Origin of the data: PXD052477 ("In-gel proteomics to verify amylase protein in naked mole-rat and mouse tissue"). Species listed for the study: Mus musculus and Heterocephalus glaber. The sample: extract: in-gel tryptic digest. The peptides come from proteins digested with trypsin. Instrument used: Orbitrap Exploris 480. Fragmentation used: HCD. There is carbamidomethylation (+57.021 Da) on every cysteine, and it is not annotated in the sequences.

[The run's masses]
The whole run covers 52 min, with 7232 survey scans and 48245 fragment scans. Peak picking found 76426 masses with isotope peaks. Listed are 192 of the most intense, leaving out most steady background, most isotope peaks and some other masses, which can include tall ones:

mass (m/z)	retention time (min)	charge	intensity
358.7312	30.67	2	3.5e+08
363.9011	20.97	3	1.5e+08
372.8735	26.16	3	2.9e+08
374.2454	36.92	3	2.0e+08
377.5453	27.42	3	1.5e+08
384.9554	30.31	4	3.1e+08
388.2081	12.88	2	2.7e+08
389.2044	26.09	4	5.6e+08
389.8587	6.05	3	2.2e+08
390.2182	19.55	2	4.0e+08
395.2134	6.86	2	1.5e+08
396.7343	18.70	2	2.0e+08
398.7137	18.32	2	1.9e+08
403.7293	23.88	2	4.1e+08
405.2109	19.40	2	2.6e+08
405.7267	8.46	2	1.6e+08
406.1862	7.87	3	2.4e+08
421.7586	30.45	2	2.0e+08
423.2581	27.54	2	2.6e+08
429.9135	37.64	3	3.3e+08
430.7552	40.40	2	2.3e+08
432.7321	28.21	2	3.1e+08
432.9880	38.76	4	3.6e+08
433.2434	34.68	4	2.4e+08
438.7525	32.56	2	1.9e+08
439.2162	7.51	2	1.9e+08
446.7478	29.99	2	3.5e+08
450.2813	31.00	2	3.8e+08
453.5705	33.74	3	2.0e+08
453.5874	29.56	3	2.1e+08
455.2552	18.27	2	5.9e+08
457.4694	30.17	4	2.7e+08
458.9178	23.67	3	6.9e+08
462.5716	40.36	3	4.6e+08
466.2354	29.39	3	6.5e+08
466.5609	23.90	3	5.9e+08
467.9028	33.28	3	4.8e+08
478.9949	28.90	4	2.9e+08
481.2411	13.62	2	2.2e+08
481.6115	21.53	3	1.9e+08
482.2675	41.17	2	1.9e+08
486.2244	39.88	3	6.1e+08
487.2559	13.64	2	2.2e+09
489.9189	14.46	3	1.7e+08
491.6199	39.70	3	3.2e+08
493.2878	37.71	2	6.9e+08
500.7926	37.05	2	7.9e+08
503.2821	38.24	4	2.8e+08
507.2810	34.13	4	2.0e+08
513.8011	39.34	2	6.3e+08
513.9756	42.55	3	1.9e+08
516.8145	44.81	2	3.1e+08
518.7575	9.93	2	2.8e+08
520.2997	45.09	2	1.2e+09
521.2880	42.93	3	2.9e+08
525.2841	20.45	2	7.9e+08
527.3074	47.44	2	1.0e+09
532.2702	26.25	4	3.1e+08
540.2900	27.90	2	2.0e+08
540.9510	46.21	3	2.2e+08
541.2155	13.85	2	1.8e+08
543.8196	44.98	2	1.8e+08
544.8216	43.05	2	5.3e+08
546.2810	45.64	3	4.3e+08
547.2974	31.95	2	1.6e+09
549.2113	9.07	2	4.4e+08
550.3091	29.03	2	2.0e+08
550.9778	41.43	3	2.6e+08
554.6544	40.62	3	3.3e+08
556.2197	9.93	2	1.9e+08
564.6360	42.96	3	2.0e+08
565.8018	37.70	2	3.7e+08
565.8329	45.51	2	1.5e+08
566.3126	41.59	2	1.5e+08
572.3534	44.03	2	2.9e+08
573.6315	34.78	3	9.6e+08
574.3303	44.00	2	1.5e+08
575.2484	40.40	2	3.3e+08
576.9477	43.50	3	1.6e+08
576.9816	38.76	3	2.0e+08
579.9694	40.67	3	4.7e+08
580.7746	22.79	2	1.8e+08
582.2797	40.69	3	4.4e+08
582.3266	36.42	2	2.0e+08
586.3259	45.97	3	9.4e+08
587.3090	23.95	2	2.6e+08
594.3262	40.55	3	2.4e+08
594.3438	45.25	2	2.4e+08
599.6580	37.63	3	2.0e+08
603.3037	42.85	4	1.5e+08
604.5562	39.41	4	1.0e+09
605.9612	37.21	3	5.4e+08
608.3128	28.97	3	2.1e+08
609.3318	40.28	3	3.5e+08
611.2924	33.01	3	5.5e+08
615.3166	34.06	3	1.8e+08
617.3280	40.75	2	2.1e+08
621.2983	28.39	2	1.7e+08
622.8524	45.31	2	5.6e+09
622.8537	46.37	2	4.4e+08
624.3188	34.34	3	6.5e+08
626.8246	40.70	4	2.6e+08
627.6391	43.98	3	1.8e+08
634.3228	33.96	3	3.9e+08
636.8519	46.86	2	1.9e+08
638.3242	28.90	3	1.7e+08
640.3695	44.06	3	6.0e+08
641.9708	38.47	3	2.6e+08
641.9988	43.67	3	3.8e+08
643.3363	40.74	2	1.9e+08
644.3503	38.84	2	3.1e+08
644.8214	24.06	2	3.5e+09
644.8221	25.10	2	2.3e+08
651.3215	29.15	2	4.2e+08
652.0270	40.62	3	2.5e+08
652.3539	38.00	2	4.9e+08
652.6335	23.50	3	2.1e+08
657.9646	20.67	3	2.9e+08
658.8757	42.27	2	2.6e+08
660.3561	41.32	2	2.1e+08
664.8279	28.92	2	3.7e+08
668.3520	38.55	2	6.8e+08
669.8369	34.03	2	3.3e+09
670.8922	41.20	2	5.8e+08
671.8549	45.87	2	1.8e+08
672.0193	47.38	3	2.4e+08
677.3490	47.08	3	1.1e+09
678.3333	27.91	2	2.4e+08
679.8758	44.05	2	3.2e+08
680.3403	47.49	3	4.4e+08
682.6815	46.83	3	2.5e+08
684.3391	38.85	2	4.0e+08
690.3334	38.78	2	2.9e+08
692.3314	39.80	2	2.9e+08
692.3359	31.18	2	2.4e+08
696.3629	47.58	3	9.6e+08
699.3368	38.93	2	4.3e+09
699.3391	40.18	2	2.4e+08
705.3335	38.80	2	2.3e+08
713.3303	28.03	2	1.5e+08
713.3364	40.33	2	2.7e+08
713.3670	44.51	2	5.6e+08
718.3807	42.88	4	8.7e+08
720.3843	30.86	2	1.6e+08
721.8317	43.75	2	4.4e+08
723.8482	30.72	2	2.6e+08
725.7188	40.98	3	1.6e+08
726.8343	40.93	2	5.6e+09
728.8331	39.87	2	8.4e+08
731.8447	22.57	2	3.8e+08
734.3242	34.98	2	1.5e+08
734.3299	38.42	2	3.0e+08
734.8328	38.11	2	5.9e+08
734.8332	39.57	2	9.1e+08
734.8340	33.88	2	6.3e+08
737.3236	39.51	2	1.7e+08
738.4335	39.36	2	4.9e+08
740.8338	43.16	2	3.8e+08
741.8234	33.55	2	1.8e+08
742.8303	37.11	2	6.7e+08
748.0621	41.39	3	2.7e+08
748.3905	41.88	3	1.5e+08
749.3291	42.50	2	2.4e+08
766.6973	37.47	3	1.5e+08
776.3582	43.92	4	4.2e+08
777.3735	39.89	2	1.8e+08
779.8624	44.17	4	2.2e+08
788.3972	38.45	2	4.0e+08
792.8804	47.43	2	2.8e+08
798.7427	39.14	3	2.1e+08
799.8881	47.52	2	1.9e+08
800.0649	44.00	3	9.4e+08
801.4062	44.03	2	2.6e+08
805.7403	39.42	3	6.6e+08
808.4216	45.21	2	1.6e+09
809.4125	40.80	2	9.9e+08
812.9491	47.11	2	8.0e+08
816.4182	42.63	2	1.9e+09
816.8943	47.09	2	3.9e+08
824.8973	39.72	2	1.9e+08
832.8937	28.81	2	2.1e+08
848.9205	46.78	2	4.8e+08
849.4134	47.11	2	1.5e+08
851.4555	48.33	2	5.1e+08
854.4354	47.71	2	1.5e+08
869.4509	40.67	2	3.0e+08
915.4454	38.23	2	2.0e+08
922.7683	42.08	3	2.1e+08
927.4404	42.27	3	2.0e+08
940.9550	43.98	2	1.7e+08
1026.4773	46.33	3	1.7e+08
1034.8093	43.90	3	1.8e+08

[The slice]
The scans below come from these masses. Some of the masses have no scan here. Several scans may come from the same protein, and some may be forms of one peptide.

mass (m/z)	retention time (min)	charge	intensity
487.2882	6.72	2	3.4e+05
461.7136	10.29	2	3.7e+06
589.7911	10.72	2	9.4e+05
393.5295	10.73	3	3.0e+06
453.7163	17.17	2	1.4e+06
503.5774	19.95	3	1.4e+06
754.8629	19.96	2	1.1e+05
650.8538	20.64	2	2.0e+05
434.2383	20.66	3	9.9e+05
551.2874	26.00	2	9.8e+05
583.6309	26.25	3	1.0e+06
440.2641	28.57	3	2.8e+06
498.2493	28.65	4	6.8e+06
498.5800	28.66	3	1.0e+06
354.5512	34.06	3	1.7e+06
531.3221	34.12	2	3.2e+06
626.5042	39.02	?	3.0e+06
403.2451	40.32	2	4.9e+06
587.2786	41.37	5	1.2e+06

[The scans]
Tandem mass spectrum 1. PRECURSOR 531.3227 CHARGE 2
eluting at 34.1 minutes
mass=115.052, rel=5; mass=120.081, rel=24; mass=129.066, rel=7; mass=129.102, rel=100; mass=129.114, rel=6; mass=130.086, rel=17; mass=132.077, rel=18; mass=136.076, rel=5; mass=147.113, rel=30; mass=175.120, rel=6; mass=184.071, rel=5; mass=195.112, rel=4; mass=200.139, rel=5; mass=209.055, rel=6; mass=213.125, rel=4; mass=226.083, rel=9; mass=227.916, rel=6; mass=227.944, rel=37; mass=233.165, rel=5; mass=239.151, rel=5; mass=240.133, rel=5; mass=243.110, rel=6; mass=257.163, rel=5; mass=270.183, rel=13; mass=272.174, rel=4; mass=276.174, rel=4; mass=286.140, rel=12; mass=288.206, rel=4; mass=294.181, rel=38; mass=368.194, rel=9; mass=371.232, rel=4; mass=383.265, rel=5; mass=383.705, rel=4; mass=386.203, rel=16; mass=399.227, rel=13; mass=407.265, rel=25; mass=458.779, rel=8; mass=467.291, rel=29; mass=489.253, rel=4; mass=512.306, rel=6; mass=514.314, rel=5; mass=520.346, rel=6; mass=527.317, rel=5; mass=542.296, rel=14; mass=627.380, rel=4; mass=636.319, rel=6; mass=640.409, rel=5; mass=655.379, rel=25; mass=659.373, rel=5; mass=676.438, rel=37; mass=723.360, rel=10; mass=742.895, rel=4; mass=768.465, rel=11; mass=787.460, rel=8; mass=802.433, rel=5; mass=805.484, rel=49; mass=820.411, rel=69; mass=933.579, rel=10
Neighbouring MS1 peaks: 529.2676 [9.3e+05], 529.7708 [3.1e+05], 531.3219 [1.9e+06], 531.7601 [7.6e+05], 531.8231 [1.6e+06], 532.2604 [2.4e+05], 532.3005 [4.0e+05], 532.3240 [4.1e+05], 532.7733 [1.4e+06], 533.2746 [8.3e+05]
Peak labels: 147.113 -> y1 +K | 294.181 -> y2 +F | 407.265 -> y3 +L | 520.346 -> y4 +I | 676.438 -> y6 +GV | 805.484 -> y7 +E | 933.579 -> y8 +K | 467.291 -> y8++ | 129.066 -> b2 +GA | 257.163 -> b3 +K | 386.203 -> b4 +E | 542.296 -> b6 +GV | 655.379 -> b7 +I | 768.465 -> b8 +L | 129.102 -> y1-H2O | 130.086 -> y1-NH3 | 458.779 -> y8-NH3++ | 239.151 -> b3-H2O | 240.133 -> b3-NH3 | 368.194 -> b4-H2O | 627.380 -> a7 | 200.139 -> int(AK) | 270.183 -> int(GVI) | 286.140 -> int(EGV) | 383.265 -> int(GVIL) | 399.227 -> int(EGVI) | 120.081 -> Imm-F
Best hit: GAKEGVILFK
Reliability: very high

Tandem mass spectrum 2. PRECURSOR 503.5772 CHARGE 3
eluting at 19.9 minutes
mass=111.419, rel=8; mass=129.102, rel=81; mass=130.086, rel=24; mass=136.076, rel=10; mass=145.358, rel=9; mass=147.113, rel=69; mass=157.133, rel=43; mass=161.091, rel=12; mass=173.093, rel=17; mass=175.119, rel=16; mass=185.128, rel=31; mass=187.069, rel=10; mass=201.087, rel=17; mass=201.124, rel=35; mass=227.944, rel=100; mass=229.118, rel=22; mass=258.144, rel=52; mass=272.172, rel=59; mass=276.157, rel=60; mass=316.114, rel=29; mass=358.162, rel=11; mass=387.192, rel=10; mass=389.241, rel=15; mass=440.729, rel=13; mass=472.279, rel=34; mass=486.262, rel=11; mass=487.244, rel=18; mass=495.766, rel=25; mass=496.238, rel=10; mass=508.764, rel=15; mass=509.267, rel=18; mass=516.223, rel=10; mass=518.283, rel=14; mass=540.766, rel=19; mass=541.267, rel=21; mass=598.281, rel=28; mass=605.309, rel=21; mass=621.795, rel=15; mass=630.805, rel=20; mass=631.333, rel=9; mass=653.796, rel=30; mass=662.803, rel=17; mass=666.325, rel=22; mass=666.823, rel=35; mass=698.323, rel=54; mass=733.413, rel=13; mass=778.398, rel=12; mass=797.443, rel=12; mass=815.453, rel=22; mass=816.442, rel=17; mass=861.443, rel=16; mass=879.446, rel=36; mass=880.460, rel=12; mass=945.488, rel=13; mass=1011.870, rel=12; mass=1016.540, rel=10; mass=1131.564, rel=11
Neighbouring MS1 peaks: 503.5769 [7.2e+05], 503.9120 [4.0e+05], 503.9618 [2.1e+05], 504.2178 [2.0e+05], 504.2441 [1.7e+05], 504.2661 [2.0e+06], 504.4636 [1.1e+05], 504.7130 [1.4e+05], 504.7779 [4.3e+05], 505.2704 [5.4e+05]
Peak labels: 147.113 -> y1 +K | 276.157 -> y2 +E | 518.283 -> y4 +LE | 605.309 -> y5 +S | 733.413 -> y6 +K | 880.460 -> y7 +M[Oxidation] | 440.729 -> y7++ | 540.766 -> y9++ +AE | 598.281 -> y10++ +D | 662.803 -> y11++ +E | 698.323 -> y12++ +A | 185.128 -> b2 +LA | 129.102 -> y1-H2O | 130.086 -> y1-NH3 | 258.144 -> y2-H2O | 387.192 -> y3-H2O | 945.488 -> y8-CH4SO | 496.238 -> y8-H2O++ | 508.764 -> y9-CH4SO++ | 630.805 -> y11-CH4SO++ | 653.796 -> y11-H2O++ | 666.325 -> y12-CH4SO++ | 157.133 -> a2 | 316.114 -> int(AED) | 509.267 -> y9-CH4SO++ iso1 | 541.267 -> y9++ iso1 | 666.823 -> y12-CH4SO++ iso1
Best hit: LAEDAEM[Oxidation]KSLEEK
Reliability: very high

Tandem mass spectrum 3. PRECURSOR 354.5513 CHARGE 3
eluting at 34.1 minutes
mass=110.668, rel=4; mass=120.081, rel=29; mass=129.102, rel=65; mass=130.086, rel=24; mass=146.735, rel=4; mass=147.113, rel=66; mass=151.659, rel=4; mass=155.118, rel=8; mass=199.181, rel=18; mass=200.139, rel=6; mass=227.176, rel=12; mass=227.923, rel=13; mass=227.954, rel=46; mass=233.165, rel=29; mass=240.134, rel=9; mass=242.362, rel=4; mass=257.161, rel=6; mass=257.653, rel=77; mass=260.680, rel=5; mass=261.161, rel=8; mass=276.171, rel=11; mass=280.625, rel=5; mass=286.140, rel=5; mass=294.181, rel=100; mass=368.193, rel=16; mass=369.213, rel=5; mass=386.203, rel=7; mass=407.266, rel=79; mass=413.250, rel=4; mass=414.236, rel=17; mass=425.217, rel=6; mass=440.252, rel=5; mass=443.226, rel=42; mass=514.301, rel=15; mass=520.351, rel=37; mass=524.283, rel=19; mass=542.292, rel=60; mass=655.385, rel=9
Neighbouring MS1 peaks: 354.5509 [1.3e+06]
Same neutral mass as scan 1, at another charge and at about the same time. Shared peaks include that scan's b3, b4, b6, b7, y1, y2, y3 and y4.
Peak labels: 147.113 -> y1 +K | 294.181 -> y2 +F | 407.266 -> y3 +L | 520.351 -> y4 +I | 260.680 -> y4++ | 257.161 -> b3 +GAK | 386.203 -> b4 +E | 443.226 -> b5 +G | 542.292 -> b6 +V | 655.385 -> b7 +I | 129.102 -> y1-H2O | 130.086 -> y1-NH3 | 276.171 -> y2-H2O | 240.134 -> b3-NH3 | 120.081 -> b3-H2O++ | 368.193 -> b4-H2O | 425.217 -> b5-H2O | 524.283 -> b6-H2O | 514.301 -> a6 | 199.181 -> int(IL-CO) | 200.139 -> int(AK) | 227.176 -> int(IL) | 233.165 -> int(LF-CO) | 261.161 -> int(LF) | 286.140 -> int(EGV) | 414.236 -> int(KEGV)
Best hit: GAKEGVILFK
Reliability: very high

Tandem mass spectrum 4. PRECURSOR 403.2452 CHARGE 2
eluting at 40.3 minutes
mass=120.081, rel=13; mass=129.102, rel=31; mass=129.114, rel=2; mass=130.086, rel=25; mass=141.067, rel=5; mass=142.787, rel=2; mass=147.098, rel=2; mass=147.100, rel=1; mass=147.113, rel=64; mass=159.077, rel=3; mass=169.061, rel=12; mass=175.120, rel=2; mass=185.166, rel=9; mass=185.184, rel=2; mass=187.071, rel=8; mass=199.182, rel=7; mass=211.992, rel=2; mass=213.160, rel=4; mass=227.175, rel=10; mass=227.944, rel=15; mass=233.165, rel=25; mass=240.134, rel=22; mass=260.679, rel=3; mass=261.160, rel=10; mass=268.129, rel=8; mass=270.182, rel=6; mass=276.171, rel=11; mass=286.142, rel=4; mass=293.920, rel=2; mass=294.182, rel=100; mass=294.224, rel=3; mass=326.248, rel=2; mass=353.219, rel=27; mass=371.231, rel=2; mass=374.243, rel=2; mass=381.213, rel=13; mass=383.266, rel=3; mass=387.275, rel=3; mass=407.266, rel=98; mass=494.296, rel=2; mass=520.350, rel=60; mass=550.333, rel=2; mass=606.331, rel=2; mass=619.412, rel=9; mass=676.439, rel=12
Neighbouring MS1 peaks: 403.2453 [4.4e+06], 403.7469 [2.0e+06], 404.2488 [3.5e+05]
Relative to scan 1, the neutral mass is about 256.16 Da lighter. The peaks in common include that scan's y1, y2, y3, y4 and y6. Shifted by that mass: scan 1's b6 to 286.142 (b3 here).
Peak labels: 147.113 -> y1 +K | 294.182 -> y2 +F | 407.266 -> y3 +L | 520.350 -> y4 +I | 260.679 -> y4++ | 619.412 -> y5 +V | 676.439 -> y6 +G | 187.071 -> b2 +EG | 286.142 -> b3 +V | 129.102 -> y1-H2O | 130.086 -> y1-NH3 | 276.171 -> y2-H2O | 169.061 -> b2-H2O | 268.129 -> b3-H2O | 381.213 -> b4-H2O | 494.296 -> b5-H2O | 159.077 -> a2 | 185.166 -> int(VI-CO) | 199.182 -> int(IL-CO) | 213.160 -> int(VI) | 227.175 -> int(IL) | 233.165 -> int(LF-CO) | 261.160 -> int(LF) | 270.182 -> int(GVI) | 374.243 -> int(ILF) | 383.266 -> int(GVIL) | 120.081 -> Imm-F
Best hit: EGVILFK
Reliability: very high

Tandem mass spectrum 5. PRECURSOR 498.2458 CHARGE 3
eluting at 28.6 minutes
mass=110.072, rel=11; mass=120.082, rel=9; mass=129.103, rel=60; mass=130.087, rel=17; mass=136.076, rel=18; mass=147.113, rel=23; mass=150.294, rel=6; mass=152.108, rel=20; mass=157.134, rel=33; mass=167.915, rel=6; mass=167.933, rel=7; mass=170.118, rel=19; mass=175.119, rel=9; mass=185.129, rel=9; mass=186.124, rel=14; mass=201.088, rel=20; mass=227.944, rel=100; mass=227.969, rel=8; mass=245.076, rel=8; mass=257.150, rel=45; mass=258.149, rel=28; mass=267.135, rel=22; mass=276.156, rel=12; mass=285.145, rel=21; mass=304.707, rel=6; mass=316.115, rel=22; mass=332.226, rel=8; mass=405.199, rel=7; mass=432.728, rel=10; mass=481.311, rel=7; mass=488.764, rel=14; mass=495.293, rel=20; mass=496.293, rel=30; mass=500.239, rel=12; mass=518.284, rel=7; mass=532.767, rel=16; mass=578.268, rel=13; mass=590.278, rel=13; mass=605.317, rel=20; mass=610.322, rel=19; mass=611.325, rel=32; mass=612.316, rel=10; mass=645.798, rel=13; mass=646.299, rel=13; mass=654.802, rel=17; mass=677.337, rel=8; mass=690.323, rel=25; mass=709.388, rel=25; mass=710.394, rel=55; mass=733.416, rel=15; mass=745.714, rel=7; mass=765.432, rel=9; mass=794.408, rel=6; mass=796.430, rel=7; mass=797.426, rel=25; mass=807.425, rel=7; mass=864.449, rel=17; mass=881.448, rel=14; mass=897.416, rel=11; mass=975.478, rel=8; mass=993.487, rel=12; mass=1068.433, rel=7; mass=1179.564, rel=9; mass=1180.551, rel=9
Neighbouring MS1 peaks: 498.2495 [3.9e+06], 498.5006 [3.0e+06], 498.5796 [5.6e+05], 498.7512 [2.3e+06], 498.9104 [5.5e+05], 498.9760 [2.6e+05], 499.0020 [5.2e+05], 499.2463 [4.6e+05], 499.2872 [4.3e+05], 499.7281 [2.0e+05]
Against scan 2, the neutral mass is about 15.99 Da lighter. Recurring here: that scan's b2, y1, y2, y4, y5 and y6. Moved by the same mass, divided by the ion's charge: scan 2's y7 to 864.449, y7++ to 432.728, y9++ to 532.767, y10++ to 590.278, y11++ to 654.802.
Peak labels: 147.113 -> y1 +K | 276.156 -> y2 +E | 405.199 -> y3 +E | 518.284 -> y4 +L | 605.317 -> y5 +S | 733.416 -> y6 +K | 864.449 -> y7 +M | 432.728 -> y7++ | 993.487 -> y8 +E | 532.767 -> y9++ +A | 1179.564 -> y10 +D | 590.278 -> y10++ | 654.802 -> y11++ +E | 690.323 -> y12++ +A | 185.129 -> b2 +LA | 500.239 -> b5 +EDA | 129.103 -> y1-H2O | 130.087 -> y1-NH3 | 258.149 -> y2-H2O | 975.478 -> y8-H2O | 645.798 -> y11-H2O++ | 646.299 -> y11-NH3++ | 157.134 -> a2 | 316.115 -> int(AED)
Best hit: LAEDAEMKSLEEK
Reliability: very high

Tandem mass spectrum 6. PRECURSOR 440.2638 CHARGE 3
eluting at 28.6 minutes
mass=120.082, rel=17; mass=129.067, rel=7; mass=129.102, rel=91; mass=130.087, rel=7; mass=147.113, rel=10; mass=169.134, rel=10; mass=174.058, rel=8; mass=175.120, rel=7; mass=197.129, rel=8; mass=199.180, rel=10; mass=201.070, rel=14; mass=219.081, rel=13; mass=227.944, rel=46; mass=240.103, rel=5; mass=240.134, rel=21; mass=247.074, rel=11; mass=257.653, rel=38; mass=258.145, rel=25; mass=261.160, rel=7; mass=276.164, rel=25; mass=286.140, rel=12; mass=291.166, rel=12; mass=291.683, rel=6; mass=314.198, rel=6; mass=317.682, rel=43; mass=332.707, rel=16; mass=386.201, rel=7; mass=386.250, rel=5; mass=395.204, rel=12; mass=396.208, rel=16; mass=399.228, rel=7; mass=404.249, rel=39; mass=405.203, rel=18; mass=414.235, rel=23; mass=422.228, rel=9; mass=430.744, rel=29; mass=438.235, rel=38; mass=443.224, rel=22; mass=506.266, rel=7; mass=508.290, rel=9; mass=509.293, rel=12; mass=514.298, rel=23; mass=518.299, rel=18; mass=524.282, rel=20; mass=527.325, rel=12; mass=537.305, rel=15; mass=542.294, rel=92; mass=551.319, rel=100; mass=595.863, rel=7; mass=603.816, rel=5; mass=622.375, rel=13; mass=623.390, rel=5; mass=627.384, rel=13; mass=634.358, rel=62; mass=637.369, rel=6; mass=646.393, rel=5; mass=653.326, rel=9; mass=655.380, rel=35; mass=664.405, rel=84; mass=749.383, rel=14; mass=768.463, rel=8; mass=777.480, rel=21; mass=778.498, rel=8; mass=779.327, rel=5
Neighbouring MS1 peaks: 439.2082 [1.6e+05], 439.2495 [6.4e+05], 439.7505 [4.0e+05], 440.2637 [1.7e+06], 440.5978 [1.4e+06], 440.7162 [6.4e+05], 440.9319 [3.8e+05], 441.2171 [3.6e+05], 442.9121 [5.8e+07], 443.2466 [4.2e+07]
Compared with scan 3, the neutral mass is about 257.14 Da heavier. The peaks in common include scan 3's b4, b5, b6, b7 and y1. Shifted by that mass: that scan's y2 to 551.319 (y4 here), y3 to 664.405 (y5 here), y4 to 777.480 (y6 here).
Peak labels: 147.113 -> y1 +K | 404.249 -> y3 +KE | 551.319 -> y4 +F | 276.164 -> y4++ | 664.405 -> y5 +L | 332.707 -> y5++ | 777.480 -> y6 +I | 595.863 -> y10++ | 129.067 -> b2 +GA | 386.201 -> b4 +KE | 443.224 -> b5 +G | 542.294 -> b6 +V | 655.380 -> b7 +I | 768.463 -> b8 +L | 129.102 -> y1-H2O | 130.087 -> y1-NH3 | 258.145 -> y2-H2O | 646.393 -> y5-H2O | 622.375 -> y11-H2O++ | 240.134 -> b3-NH3 | 524.282 -> b6-H2O | 637.369 -> b7-H2O | 514.298 -> a6 | 627.384 -> a7 | 261.160 -> int(LF) | 286.140 -> int(EGV) | 399.228 -> int(EGVI) | 414.235 -> int(KEGV) | 518.299 -> int(LFKE) | 120.082 -> Imm-F
Best hit: GAKEGVILFKEK
Reliability: very high
Looks chimeric with: MDPVFSGK/2 at m/z 440.72, with 247.074 -> b2 | 291.166 -> y3 | 438.235 -> y4 | 537.305 -> y5 | 634.358 -> y6 | 749.383 -> y7

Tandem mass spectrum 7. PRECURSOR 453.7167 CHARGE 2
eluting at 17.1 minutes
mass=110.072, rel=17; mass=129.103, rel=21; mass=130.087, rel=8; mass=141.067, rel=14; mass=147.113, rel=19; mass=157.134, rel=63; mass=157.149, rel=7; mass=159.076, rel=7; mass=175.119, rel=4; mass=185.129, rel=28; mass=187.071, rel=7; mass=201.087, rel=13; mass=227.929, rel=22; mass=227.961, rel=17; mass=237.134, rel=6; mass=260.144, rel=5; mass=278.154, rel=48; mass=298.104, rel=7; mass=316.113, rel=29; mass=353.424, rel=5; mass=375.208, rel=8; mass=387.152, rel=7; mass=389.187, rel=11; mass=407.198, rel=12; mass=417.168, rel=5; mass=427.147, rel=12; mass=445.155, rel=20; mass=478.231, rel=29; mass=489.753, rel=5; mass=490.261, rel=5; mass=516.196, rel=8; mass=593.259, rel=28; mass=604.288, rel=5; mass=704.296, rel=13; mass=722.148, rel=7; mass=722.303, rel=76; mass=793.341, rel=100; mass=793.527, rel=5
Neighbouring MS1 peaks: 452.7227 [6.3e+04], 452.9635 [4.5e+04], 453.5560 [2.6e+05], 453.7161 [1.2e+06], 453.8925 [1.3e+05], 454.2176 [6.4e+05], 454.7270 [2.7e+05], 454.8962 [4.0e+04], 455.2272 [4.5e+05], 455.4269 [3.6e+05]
Relative to scan 5, this peptide measures about 586.30 Da lighter. Shared peaks include scan 5's b2 and y1. Shifted by that mass: that scan's y7 to 278.154 (y2 here), y8 to 407.198 (y3 here), y10 to 593.259 (y5 here).
Peak labels: 147.113 -> y1 +K | 278.154 -> y2 +M | 407.198 -> y3 +E | 478.231 -> y4 +A | 593.259 -> y5 +D | 722.303 -> y6 +E | 793.341 -> y7 +A | 185.129 -> b2 +LA | 129.103 -> y1-H2O | 130.087 -> y1-NH3 | 260.144 -> y2-H2O | 389.187 -> y3-H2O | 704.296 -> y6-H2O | 157.134 -> a2 | 159.076 -> int(DA-CO) | 187.071 -> int(DA) | 201.087 -> int(AE) | 298.104 -> int(AED-H2O) | 316.113 -> int(AED) | 387.152 -> int(AEDA) | 445.155 -> int(EDAE)
Best hit: LAEDAEMK
Reliability: very high

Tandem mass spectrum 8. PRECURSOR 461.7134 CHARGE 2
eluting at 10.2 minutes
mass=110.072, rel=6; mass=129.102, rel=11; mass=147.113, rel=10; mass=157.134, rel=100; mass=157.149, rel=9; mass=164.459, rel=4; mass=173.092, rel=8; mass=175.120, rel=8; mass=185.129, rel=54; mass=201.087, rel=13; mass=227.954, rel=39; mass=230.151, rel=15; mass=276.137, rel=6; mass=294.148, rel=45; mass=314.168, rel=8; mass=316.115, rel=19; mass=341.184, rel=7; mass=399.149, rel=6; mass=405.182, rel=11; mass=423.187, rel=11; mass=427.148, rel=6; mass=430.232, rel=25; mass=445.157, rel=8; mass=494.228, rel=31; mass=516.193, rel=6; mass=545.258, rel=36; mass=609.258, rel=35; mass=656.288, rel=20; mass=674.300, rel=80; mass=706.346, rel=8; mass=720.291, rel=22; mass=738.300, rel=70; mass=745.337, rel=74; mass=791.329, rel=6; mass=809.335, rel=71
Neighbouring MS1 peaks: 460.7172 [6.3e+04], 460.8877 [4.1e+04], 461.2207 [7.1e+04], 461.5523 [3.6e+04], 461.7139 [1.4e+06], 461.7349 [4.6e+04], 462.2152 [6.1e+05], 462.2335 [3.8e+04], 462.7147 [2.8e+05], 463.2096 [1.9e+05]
Against scan 7, this peptide measures about 15.99 Da heavier. Recurring here: scan 7's b2 and y1. Moved by the same mass: that scan's y2 to 294.148, y3 to 423.187, y4 to 494.228, y5 to 609.258, y6 to 738.300.
Peak labels: 147.113 -> y1 +K | 294.148 -> y2 +M[Oxidation] | 423.187 -> y3 +E | 494.228 -> y4 +A | 609.258 -> y5 +D | 738.300 -> y6 +E | 809.335 -> y7 +A | 185.129 -> b2 +LA | 314.168 -> b3 +E | 129.102 -> y1-H2O | 230.151 -> y2-CH4SO | 276.137 -> y2-H2O | 405.182 -> y3-H2O | 430.232 -> y4-CH4SO | 545.258 -> y5-CH4SO | 674.300 -> y6-CH4SO | 720.291 -> y6-H2O | 745.337 -> y7-CH4SO | 791.329 -> y7-H2O | 157.134 -> a2 | 173.092 -> int(AE-CO) | 201.087 -> int(AE) | 316.115 -> int(AED) | 445.157 -> int(EDAE)
Best hit: LAEDAEM[Oxidation]K
Reliability: very high

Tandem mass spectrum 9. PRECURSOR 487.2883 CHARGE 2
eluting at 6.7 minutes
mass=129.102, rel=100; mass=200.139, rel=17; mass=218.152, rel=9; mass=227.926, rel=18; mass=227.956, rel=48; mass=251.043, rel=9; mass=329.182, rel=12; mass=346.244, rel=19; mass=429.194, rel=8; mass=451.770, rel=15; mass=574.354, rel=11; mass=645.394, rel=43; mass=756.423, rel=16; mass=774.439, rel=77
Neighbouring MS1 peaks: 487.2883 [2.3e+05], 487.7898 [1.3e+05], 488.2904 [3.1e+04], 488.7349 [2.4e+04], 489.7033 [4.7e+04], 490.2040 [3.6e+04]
Peak labels: 218.152 -> y2 +AK | 346.244 -> y3 +K | 574.354 -> y5 +LD | 645.394 -> y6 +A | 774.439 -> y7 +E | 451.770 -> y8++ +K | 200.139 -> b2 +AK | 329.182 -> b3 +E | 756.423 -> b7 | 129.102 -> y1-H2O
Best hit: AKEALDKAK
Reliability: very high

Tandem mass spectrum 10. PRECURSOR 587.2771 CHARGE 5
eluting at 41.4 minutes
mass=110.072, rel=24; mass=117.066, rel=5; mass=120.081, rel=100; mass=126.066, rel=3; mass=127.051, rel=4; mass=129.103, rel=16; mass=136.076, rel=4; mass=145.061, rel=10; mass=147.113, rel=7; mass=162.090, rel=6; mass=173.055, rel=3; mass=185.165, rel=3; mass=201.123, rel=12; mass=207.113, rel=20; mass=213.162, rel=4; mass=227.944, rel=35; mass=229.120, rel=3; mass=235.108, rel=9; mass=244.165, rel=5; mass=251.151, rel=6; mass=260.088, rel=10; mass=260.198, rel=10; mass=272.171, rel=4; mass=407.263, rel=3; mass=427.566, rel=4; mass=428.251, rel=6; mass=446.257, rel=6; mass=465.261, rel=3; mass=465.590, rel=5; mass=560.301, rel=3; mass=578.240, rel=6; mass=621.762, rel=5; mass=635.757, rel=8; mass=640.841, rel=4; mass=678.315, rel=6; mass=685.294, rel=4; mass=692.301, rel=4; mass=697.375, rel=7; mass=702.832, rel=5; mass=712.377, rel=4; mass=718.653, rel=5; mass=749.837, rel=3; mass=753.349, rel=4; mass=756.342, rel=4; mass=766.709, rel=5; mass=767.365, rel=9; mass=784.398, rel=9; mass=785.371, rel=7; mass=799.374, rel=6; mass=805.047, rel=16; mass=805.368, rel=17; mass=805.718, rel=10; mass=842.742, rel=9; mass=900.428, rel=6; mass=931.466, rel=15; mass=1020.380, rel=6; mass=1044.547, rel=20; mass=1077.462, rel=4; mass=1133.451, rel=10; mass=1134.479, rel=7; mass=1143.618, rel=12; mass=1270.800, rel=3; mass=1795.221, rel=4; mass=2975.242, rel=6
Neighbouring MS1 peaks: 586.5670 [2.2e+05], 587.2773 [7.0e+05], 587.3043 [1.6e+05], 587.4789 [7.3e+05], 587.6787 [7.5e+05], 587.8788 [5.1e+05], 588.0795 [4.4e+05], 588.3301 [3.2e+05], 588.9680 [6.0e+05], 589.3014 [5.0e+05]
Peak labels: 147.113 -> y1 +K | 260.198 -> y2 +I | 446.257 -> y4 +GE | 697.375 -> y6 +NH | 784.398 -> y7 +S | 931.466 -> y8 +F | 1044.547 -> y9 +L | 1143.618 -> y10 +V | 640.841 -> y11++ +H | 427.566 -> y11+++ | 465.261 -> y12+++ +L | 766.709 -> y19+++ | 805.047 -> y20+++ +D | 842.742 -> y21+++ +L | 235.108 -> b2 +FS | 129.103 -> y1-H2O | 428.251 -> y4-H2O | 767.365 -> y7-NH3 | 207.113 -> a2 | 117.066 -> int(SG-CO) | 127.051 -> int(SG-H2O) | 145.061 -> int(SG) | 173.055 -> int(GD) | 185.165 -> int(VL-CO) | 201.123 -> int(DL-CO) | 213.162 -> int(VL) | 229.120 -> int(DL) | 251.151 -> int(LH) | 260.088 -> int(SGD) | 110.072 -> Imm-H | 120.081 -> Imm-F
Best hit: FSGDLDDQTCREDLHVLFSNHGEIK
Reliability: very high

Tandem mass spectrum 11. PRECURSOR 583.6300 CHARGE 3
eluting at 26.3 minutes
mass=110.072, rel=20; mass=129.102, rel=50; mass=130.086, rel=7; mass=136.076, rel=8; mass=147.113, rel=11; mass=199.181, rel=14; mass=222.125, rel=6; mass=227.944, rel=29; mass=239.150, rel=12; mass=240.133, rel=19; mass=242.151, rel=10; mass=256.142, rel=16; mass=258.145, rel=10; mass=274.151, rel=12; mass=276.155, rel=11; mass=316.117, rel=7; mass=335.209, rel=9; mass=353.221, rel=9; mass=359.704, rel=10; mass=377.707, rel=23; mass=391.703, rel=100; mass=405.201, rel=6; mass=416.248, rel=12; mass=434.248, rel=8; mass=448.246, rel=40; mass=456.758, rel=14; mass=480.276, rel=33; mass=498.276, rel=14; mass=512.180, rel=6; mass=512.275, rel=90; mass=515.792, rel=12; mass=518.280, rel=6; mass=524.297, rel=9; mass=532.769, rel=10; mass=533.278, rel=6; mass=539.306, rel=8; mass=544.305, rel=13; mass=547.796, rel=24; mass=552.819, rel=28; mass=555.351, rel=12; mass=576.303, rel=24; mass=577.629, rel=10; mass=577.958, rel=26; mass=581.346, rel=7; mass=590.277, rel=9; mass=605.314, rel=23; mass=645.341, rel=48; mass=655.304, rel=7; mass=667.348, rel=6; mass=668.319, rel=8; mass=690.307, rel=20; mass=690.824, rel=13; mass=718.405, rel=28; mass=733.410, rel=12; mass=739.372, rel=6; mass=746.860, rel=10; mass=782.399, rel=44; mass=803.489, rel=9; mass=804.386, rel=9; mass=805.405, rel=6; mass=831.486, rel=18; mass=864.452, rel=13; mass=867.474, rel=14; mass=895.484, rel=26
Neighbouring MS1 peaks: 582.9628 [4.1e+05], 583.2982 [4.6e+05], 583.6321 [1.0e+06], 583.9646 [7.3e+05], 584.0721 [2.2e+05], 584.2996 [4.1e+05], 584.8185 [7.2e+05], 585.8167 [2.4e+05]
Compared with scan 5, the neutral mass is about 256.15 Da heavier. Recurring here: scan 5's y2, y3, y4, y5, y6, y7, y9++ and y10++.
Peak labels: 147.113 -> y1 +K | 276.155 -> y2 +E | 405.201 -> y3 +E | 518.280 -> y4 +L | 605.314 -> y5 +S | 733.410 -> y6 +K | 864.452 -> y7 +M | 532.769 -> y9++ +AE | 590.277 -> y10++ +D | 746.860 -> y13++ +LAE | 129.102 -> y1-H2O | 130.086 -> y1-NH3 | 258.145 -> y2-H2O | 239.150 -> b2-H2O | 240.133 -> b2-NH3 | 353.221 -> b3-NH3 | 667.348 -> b6-H2O | 668.319 -> b6-NH3 | 739.372 -> b7-NH3 | 577.629 -> precursor-H2O+++ | 577.958 -> precursor-NH3+++
Best hit: QKLAEDAEMKSLEEK
Reliability: very high

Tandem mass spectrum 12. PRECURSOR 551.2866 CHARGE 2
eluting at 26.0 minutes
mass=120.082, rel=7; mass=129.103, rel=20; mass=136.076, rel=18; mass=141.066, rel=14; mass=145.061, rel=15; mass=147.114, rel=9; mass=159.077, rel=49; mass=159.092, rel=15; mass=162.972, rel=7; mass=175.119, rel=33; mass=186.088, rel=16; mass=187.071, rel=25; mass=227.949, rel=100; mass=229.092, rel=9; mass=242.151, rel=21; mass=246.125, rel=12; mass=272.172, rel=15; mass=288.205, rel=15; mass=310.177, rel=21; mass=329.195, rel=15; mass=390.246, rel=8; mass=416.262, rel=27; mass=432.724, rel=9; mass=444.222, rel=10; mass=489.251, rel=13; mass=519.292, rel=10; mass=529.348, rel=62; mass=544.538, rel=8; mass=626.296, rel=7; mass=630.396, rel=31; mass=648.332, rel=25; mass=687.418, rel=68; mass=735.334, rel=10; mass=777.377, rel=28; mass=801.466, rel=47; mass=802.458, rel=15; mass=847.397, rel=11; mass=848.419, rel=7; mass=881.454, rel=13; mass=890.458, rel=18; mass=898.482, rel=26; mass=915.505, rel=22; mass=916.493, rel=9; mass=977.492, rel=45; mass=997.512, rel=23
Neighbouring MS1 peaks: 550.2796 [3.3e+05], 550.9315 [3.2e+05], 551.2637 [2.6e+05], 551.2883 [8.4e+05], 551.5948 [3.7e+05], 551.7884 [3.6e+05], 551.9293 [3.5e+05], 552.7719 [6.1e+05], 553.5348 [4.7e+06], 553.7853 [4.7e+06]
Peak labels: 175.119 -> y1 +R | 288.205 -> y2 +L | 416.262 -> y3 +Q | 529.348 -> y4 +L | 630.396 -> y5 +T | 687.418 -> y6 +G | 801.466 -> y7 +N | 915.505 -> y8 +N | 187.071 -> b2 +DA | 898.482 -> y8-NH3 | 159.077 -> a2 | 186.088 -> int(AN) | 229.092 -> int(NN) | 242.151 -> int(LQ)
Best hit: DANNGTLQLR
Reliability: very high

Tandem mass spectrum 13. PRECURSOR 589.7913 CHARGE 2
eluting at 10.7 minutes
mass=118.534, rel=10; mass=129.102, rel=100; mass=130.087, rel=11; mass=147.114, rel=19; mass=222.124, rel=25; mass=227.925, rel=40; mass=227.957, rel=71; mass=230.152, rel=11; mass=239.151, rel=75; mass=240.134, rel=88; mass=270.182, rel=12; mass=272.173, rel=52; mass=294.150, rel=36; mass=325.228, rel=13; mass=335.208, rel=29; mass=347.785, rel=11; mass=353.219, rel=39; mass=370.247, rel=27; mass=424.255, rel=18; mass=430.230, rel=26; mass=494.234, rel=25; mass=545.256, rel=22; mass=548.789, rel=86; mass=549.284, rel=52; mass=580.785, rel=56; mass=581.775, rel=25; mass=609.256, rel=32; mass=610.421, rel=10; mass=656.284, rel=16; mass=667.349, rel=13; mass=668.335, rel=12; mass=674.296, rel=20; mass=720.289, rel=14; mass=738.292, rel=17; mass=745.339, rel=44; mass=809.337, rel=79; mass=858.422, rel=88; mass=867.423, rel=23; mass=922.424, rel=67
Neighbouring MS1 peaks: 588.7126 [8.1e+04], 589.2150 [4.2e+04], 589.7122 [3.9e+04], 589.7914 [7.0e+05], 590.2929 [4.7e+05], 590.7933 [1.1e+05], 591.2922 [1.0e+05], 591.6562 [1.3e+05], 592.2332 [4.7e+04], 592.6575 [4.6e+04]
Relative to scan 8, the neutral mass is about 256.16 Da heavier. Shared peaks include that scan's y1, y2, y4, y5 and y7.
Peak labels: 147.114 -> y1 +K | 294.150 -> y2 +M[Oxidation] | 494.234 -> y4 +AE | 609.256 -> y5 +D | 809.337 -> y7 +AE | 922.424 -> y8 +L | 370.247 -> b3 +QKL | 129.102 -> y1-H2O | 130.087 -> y1-NH3 | 230.152 -> y2-CH4SO | 430.230 -> y4-CH4SO | 545.256 -> y5-CH4SO | 720.289 -> y6-H2O | 745.339 -> y7-CH4SO | 858.422 -> y8-CH4SO | 239.151 -> b2-H2O | 240.134 -> b2-NH3 | 353.219 -> b3-NH3 | 424.255 -> b4-NH3 | 667.349 -> b6-H2O | 668.335 -> b6-NH3 | 867.423 -> b8-H2O | 580.785 -> precursor-H2O++
Best hit: QKLAEDAEM[Oxidation]K
Reliability: very high

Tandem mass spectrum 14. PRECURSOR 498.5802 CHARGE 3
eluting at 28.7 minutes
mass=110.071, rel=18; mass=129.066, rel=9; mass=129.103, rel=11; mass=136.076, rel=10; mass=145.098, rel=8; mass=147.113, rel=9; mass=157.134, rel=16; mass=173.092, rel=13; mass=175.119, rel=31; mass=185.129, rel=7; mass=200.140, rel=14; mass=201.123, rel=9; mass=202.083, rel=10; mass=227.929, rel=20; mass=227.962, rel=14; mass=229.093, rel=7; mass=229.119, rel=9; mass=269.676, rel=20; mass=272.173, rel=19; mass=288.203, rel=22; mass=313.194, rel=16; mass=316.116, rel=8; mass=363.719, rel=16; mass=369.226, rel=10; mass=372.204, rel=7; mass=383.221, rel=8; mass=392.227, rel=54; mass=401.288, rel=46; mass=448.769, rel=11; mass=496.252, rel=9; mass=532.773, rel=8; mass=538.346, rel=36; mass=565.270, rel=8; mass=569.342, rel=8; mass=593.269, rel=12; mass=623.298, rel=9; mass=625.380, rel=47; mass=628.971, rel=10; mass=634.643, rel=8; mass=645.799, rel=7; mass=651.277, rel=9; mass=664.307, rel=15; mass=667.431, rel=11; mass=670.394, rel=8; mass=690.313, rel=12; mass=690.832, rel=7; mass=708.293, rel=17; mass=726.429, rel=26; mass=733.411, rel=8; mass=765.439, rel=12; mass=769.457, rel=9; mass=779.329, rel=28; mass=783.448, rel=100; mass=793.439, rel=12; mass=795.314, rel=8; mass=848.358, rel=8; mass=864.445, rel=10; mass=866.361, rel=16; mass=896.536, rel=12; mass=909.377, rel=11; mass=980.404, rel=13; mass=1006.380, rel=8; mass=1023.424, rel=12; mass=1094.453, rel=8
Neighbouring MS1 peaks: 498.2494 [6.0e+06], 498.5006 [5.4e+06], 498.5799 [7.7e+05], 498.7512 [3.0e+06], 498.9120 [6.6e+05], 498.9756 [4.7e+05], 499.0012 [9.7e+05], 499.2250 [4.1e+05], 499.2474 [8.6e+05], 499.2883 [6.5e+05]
Peak labels: 147.113 -> y1 +K | 733.411 -> y6 | 864.445 -> y7 +M | 532.773 -> y9++ +AE | 690.313 -> y12++ +AED | 185.129 -> b2 +LA | 129.103 -> y1-H2O | 645.799 -> y11-H2O++ | 157.134 -> a2
Best hit: LAEDAEMKSLEEK as its M+1 isotope
Reliability: moderate

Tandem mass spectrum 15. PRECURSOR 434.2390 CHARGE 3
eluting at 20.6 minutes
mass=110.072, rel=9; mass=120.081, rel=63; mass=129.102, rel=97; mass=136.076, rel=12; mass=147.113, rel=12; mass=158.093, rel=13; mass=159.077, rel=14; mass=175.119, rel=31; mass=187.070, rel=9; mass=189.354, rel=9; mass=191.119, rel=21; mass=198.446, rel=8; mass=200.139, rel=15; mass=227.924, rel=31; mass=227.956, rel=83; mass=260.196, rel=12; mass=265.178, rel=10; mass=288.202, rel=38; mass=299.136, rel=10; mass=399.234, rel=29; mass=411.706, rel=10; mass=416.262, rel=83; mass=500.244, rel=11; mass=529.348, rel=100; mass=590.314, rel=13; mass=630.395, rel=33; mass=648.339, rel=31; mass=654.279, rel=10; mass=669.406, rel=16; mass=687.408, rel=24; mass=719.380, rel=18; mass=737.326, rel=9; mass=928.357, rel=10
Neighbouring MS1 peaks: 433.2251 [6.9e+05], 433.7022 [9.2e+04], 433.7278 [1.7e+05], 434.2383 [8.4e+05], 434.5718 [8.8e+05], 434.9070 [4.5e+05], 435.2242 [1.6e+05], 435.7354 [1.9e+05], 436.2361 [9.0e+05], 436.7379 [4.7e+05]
Relative to scan 12, this peptide measures about 199.14 Da heavier. The peaks in common include scan 12's y1, y2, y3, y4, y5 and y6.
Peak labels: 175.119 -> y1 +R | 288.202 -> y2 +L | 416.262 -> y3 +Q | 529.348 -> y4 +L | 265.178 -> y4++ | 630.395 -> y5 +T | 687.408 -> y6 +G | 200.139 -> b2 +AK | 500.244 -> b5 +DAN | 158.093 -> y1-NH3 | 399.234 -> y3-NH3 | 669.406 -> y6-H2O | 299.136 -> b6-NH3++ | 654.279 -> b7-NH3 | 159.077 -> int(GT) | 187.070 -> int(DA)
Best hit: AKDANNGTLQLR
Reliability: very high

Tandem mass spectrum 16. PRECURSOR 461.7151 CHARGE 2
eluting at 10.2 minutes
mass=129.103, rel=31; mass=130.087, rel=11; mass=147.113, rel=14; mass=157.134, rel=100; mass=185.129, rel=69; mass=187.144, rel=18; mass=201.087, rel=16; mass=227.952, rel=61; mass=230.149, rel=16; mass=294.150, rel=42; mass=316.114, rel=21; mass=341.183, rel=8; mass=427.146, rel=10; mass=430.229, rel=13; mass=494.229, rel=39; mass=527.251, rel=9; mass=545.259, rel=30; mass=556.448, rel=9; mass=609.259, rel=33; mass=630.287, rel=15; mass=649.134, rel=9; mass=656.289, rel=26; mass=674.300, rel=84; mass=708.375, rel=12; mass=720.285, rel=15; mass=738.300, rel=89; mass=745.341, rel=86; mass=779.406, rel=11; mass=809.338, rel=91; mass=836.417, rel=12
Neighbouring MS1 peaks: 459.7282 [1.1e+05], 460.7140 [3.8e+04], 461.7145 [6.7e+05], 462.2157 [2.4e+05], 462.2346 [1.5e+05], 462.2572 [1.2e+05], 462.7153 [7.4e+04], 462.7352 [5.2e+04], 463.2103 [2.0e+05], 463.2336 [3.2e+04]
Same precursor as scan 8 and at about the same time. The peaks in common include scan 8's b2, y1, y2, y4, y5, y6 and y7.
Peak labels: 147.113 -> y1 +K | 294.150 -> y2 +M[Oxidation] | 494.229 -> y4 +AE | 609.259 -> y5 +D | 738.300 -> y6 +E | 809.338 -> y7 +A | 185.129 -> b2 +LA | 129.103 -> y1-H2O | 130.087 -> y1-NH3 | 230.149 -> y2-CH4SO | 430.229 -> y4-CH4SO | 545.259 -> y5-CH4SO | 674.300 -> y6-CH4SO | 720.285 -> y6-H2O | 745.341 -> y7-CH4SO | 157.134 -> a2 | 201.087 -> int(AE) | 316.114 -> int(AED)
Best hit: LAEDAEM[Oxidation]K
Reliability: very high

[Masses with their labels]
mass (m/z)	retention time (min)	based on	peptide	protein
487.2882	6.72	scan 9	AKEALDKAK	Ssb
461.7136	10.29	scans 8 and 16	LAEDAEM[Oxidation]K	Ssb
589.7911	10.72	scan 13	QKLAEDAEM[Oxidation]K	Ssb
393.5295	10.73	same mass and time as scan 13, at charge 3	QKLAEDAEM[Oxidation]K	Ssb
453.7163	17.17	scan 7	LAEDAEMK	Ssb
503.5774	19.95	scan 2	LAEDAEM[Oxidation]KSLEEK	Ssb
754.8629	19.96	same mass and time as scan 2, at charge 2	LAEDAEM[Oxidation]KSLEEK	Ssb
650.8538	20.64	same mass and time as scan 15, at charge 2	AKDANNGTLQLR	Ssb
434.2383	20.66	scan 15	AKDANNGTLQLR	Ssb
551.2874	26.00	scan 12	DANNGTLQLR	Ssb
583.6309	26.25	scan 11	QKLAEDAEMKSLEEK	Ssb
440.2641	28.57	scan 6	GAKEGVILFKEK	Ssb
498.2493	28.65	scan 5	LAEDAEMKSLEEK	Ssb
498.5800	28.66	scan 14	LAEDAEMKSLEEK as its M+1 isotope (uncertain)	Ssb, if the peptide is right
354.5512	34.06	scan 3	GAKEGVILFK	Ssb
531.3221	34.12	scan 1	GAKEGVILFK	Ssb
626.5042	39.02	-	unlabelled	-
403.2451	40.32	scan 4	EGVILFK	Ssb
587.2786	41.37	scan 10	FSGDLDDQTCREDLHVLFSNHGEIK	Ssb

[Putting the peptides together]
- Scans 1, 2, 3, 4, 5, 6, 7, 8, 9, 10, 11, 12, 13, 15 and 16: 11 peptides of Lupus La protein homolog (Ssb, G5C8P9, Heterocephalus glaber). These scans cover residues 215-229, 236-260 and 267-297 of its 405 residues. Scan 14 may belong here too.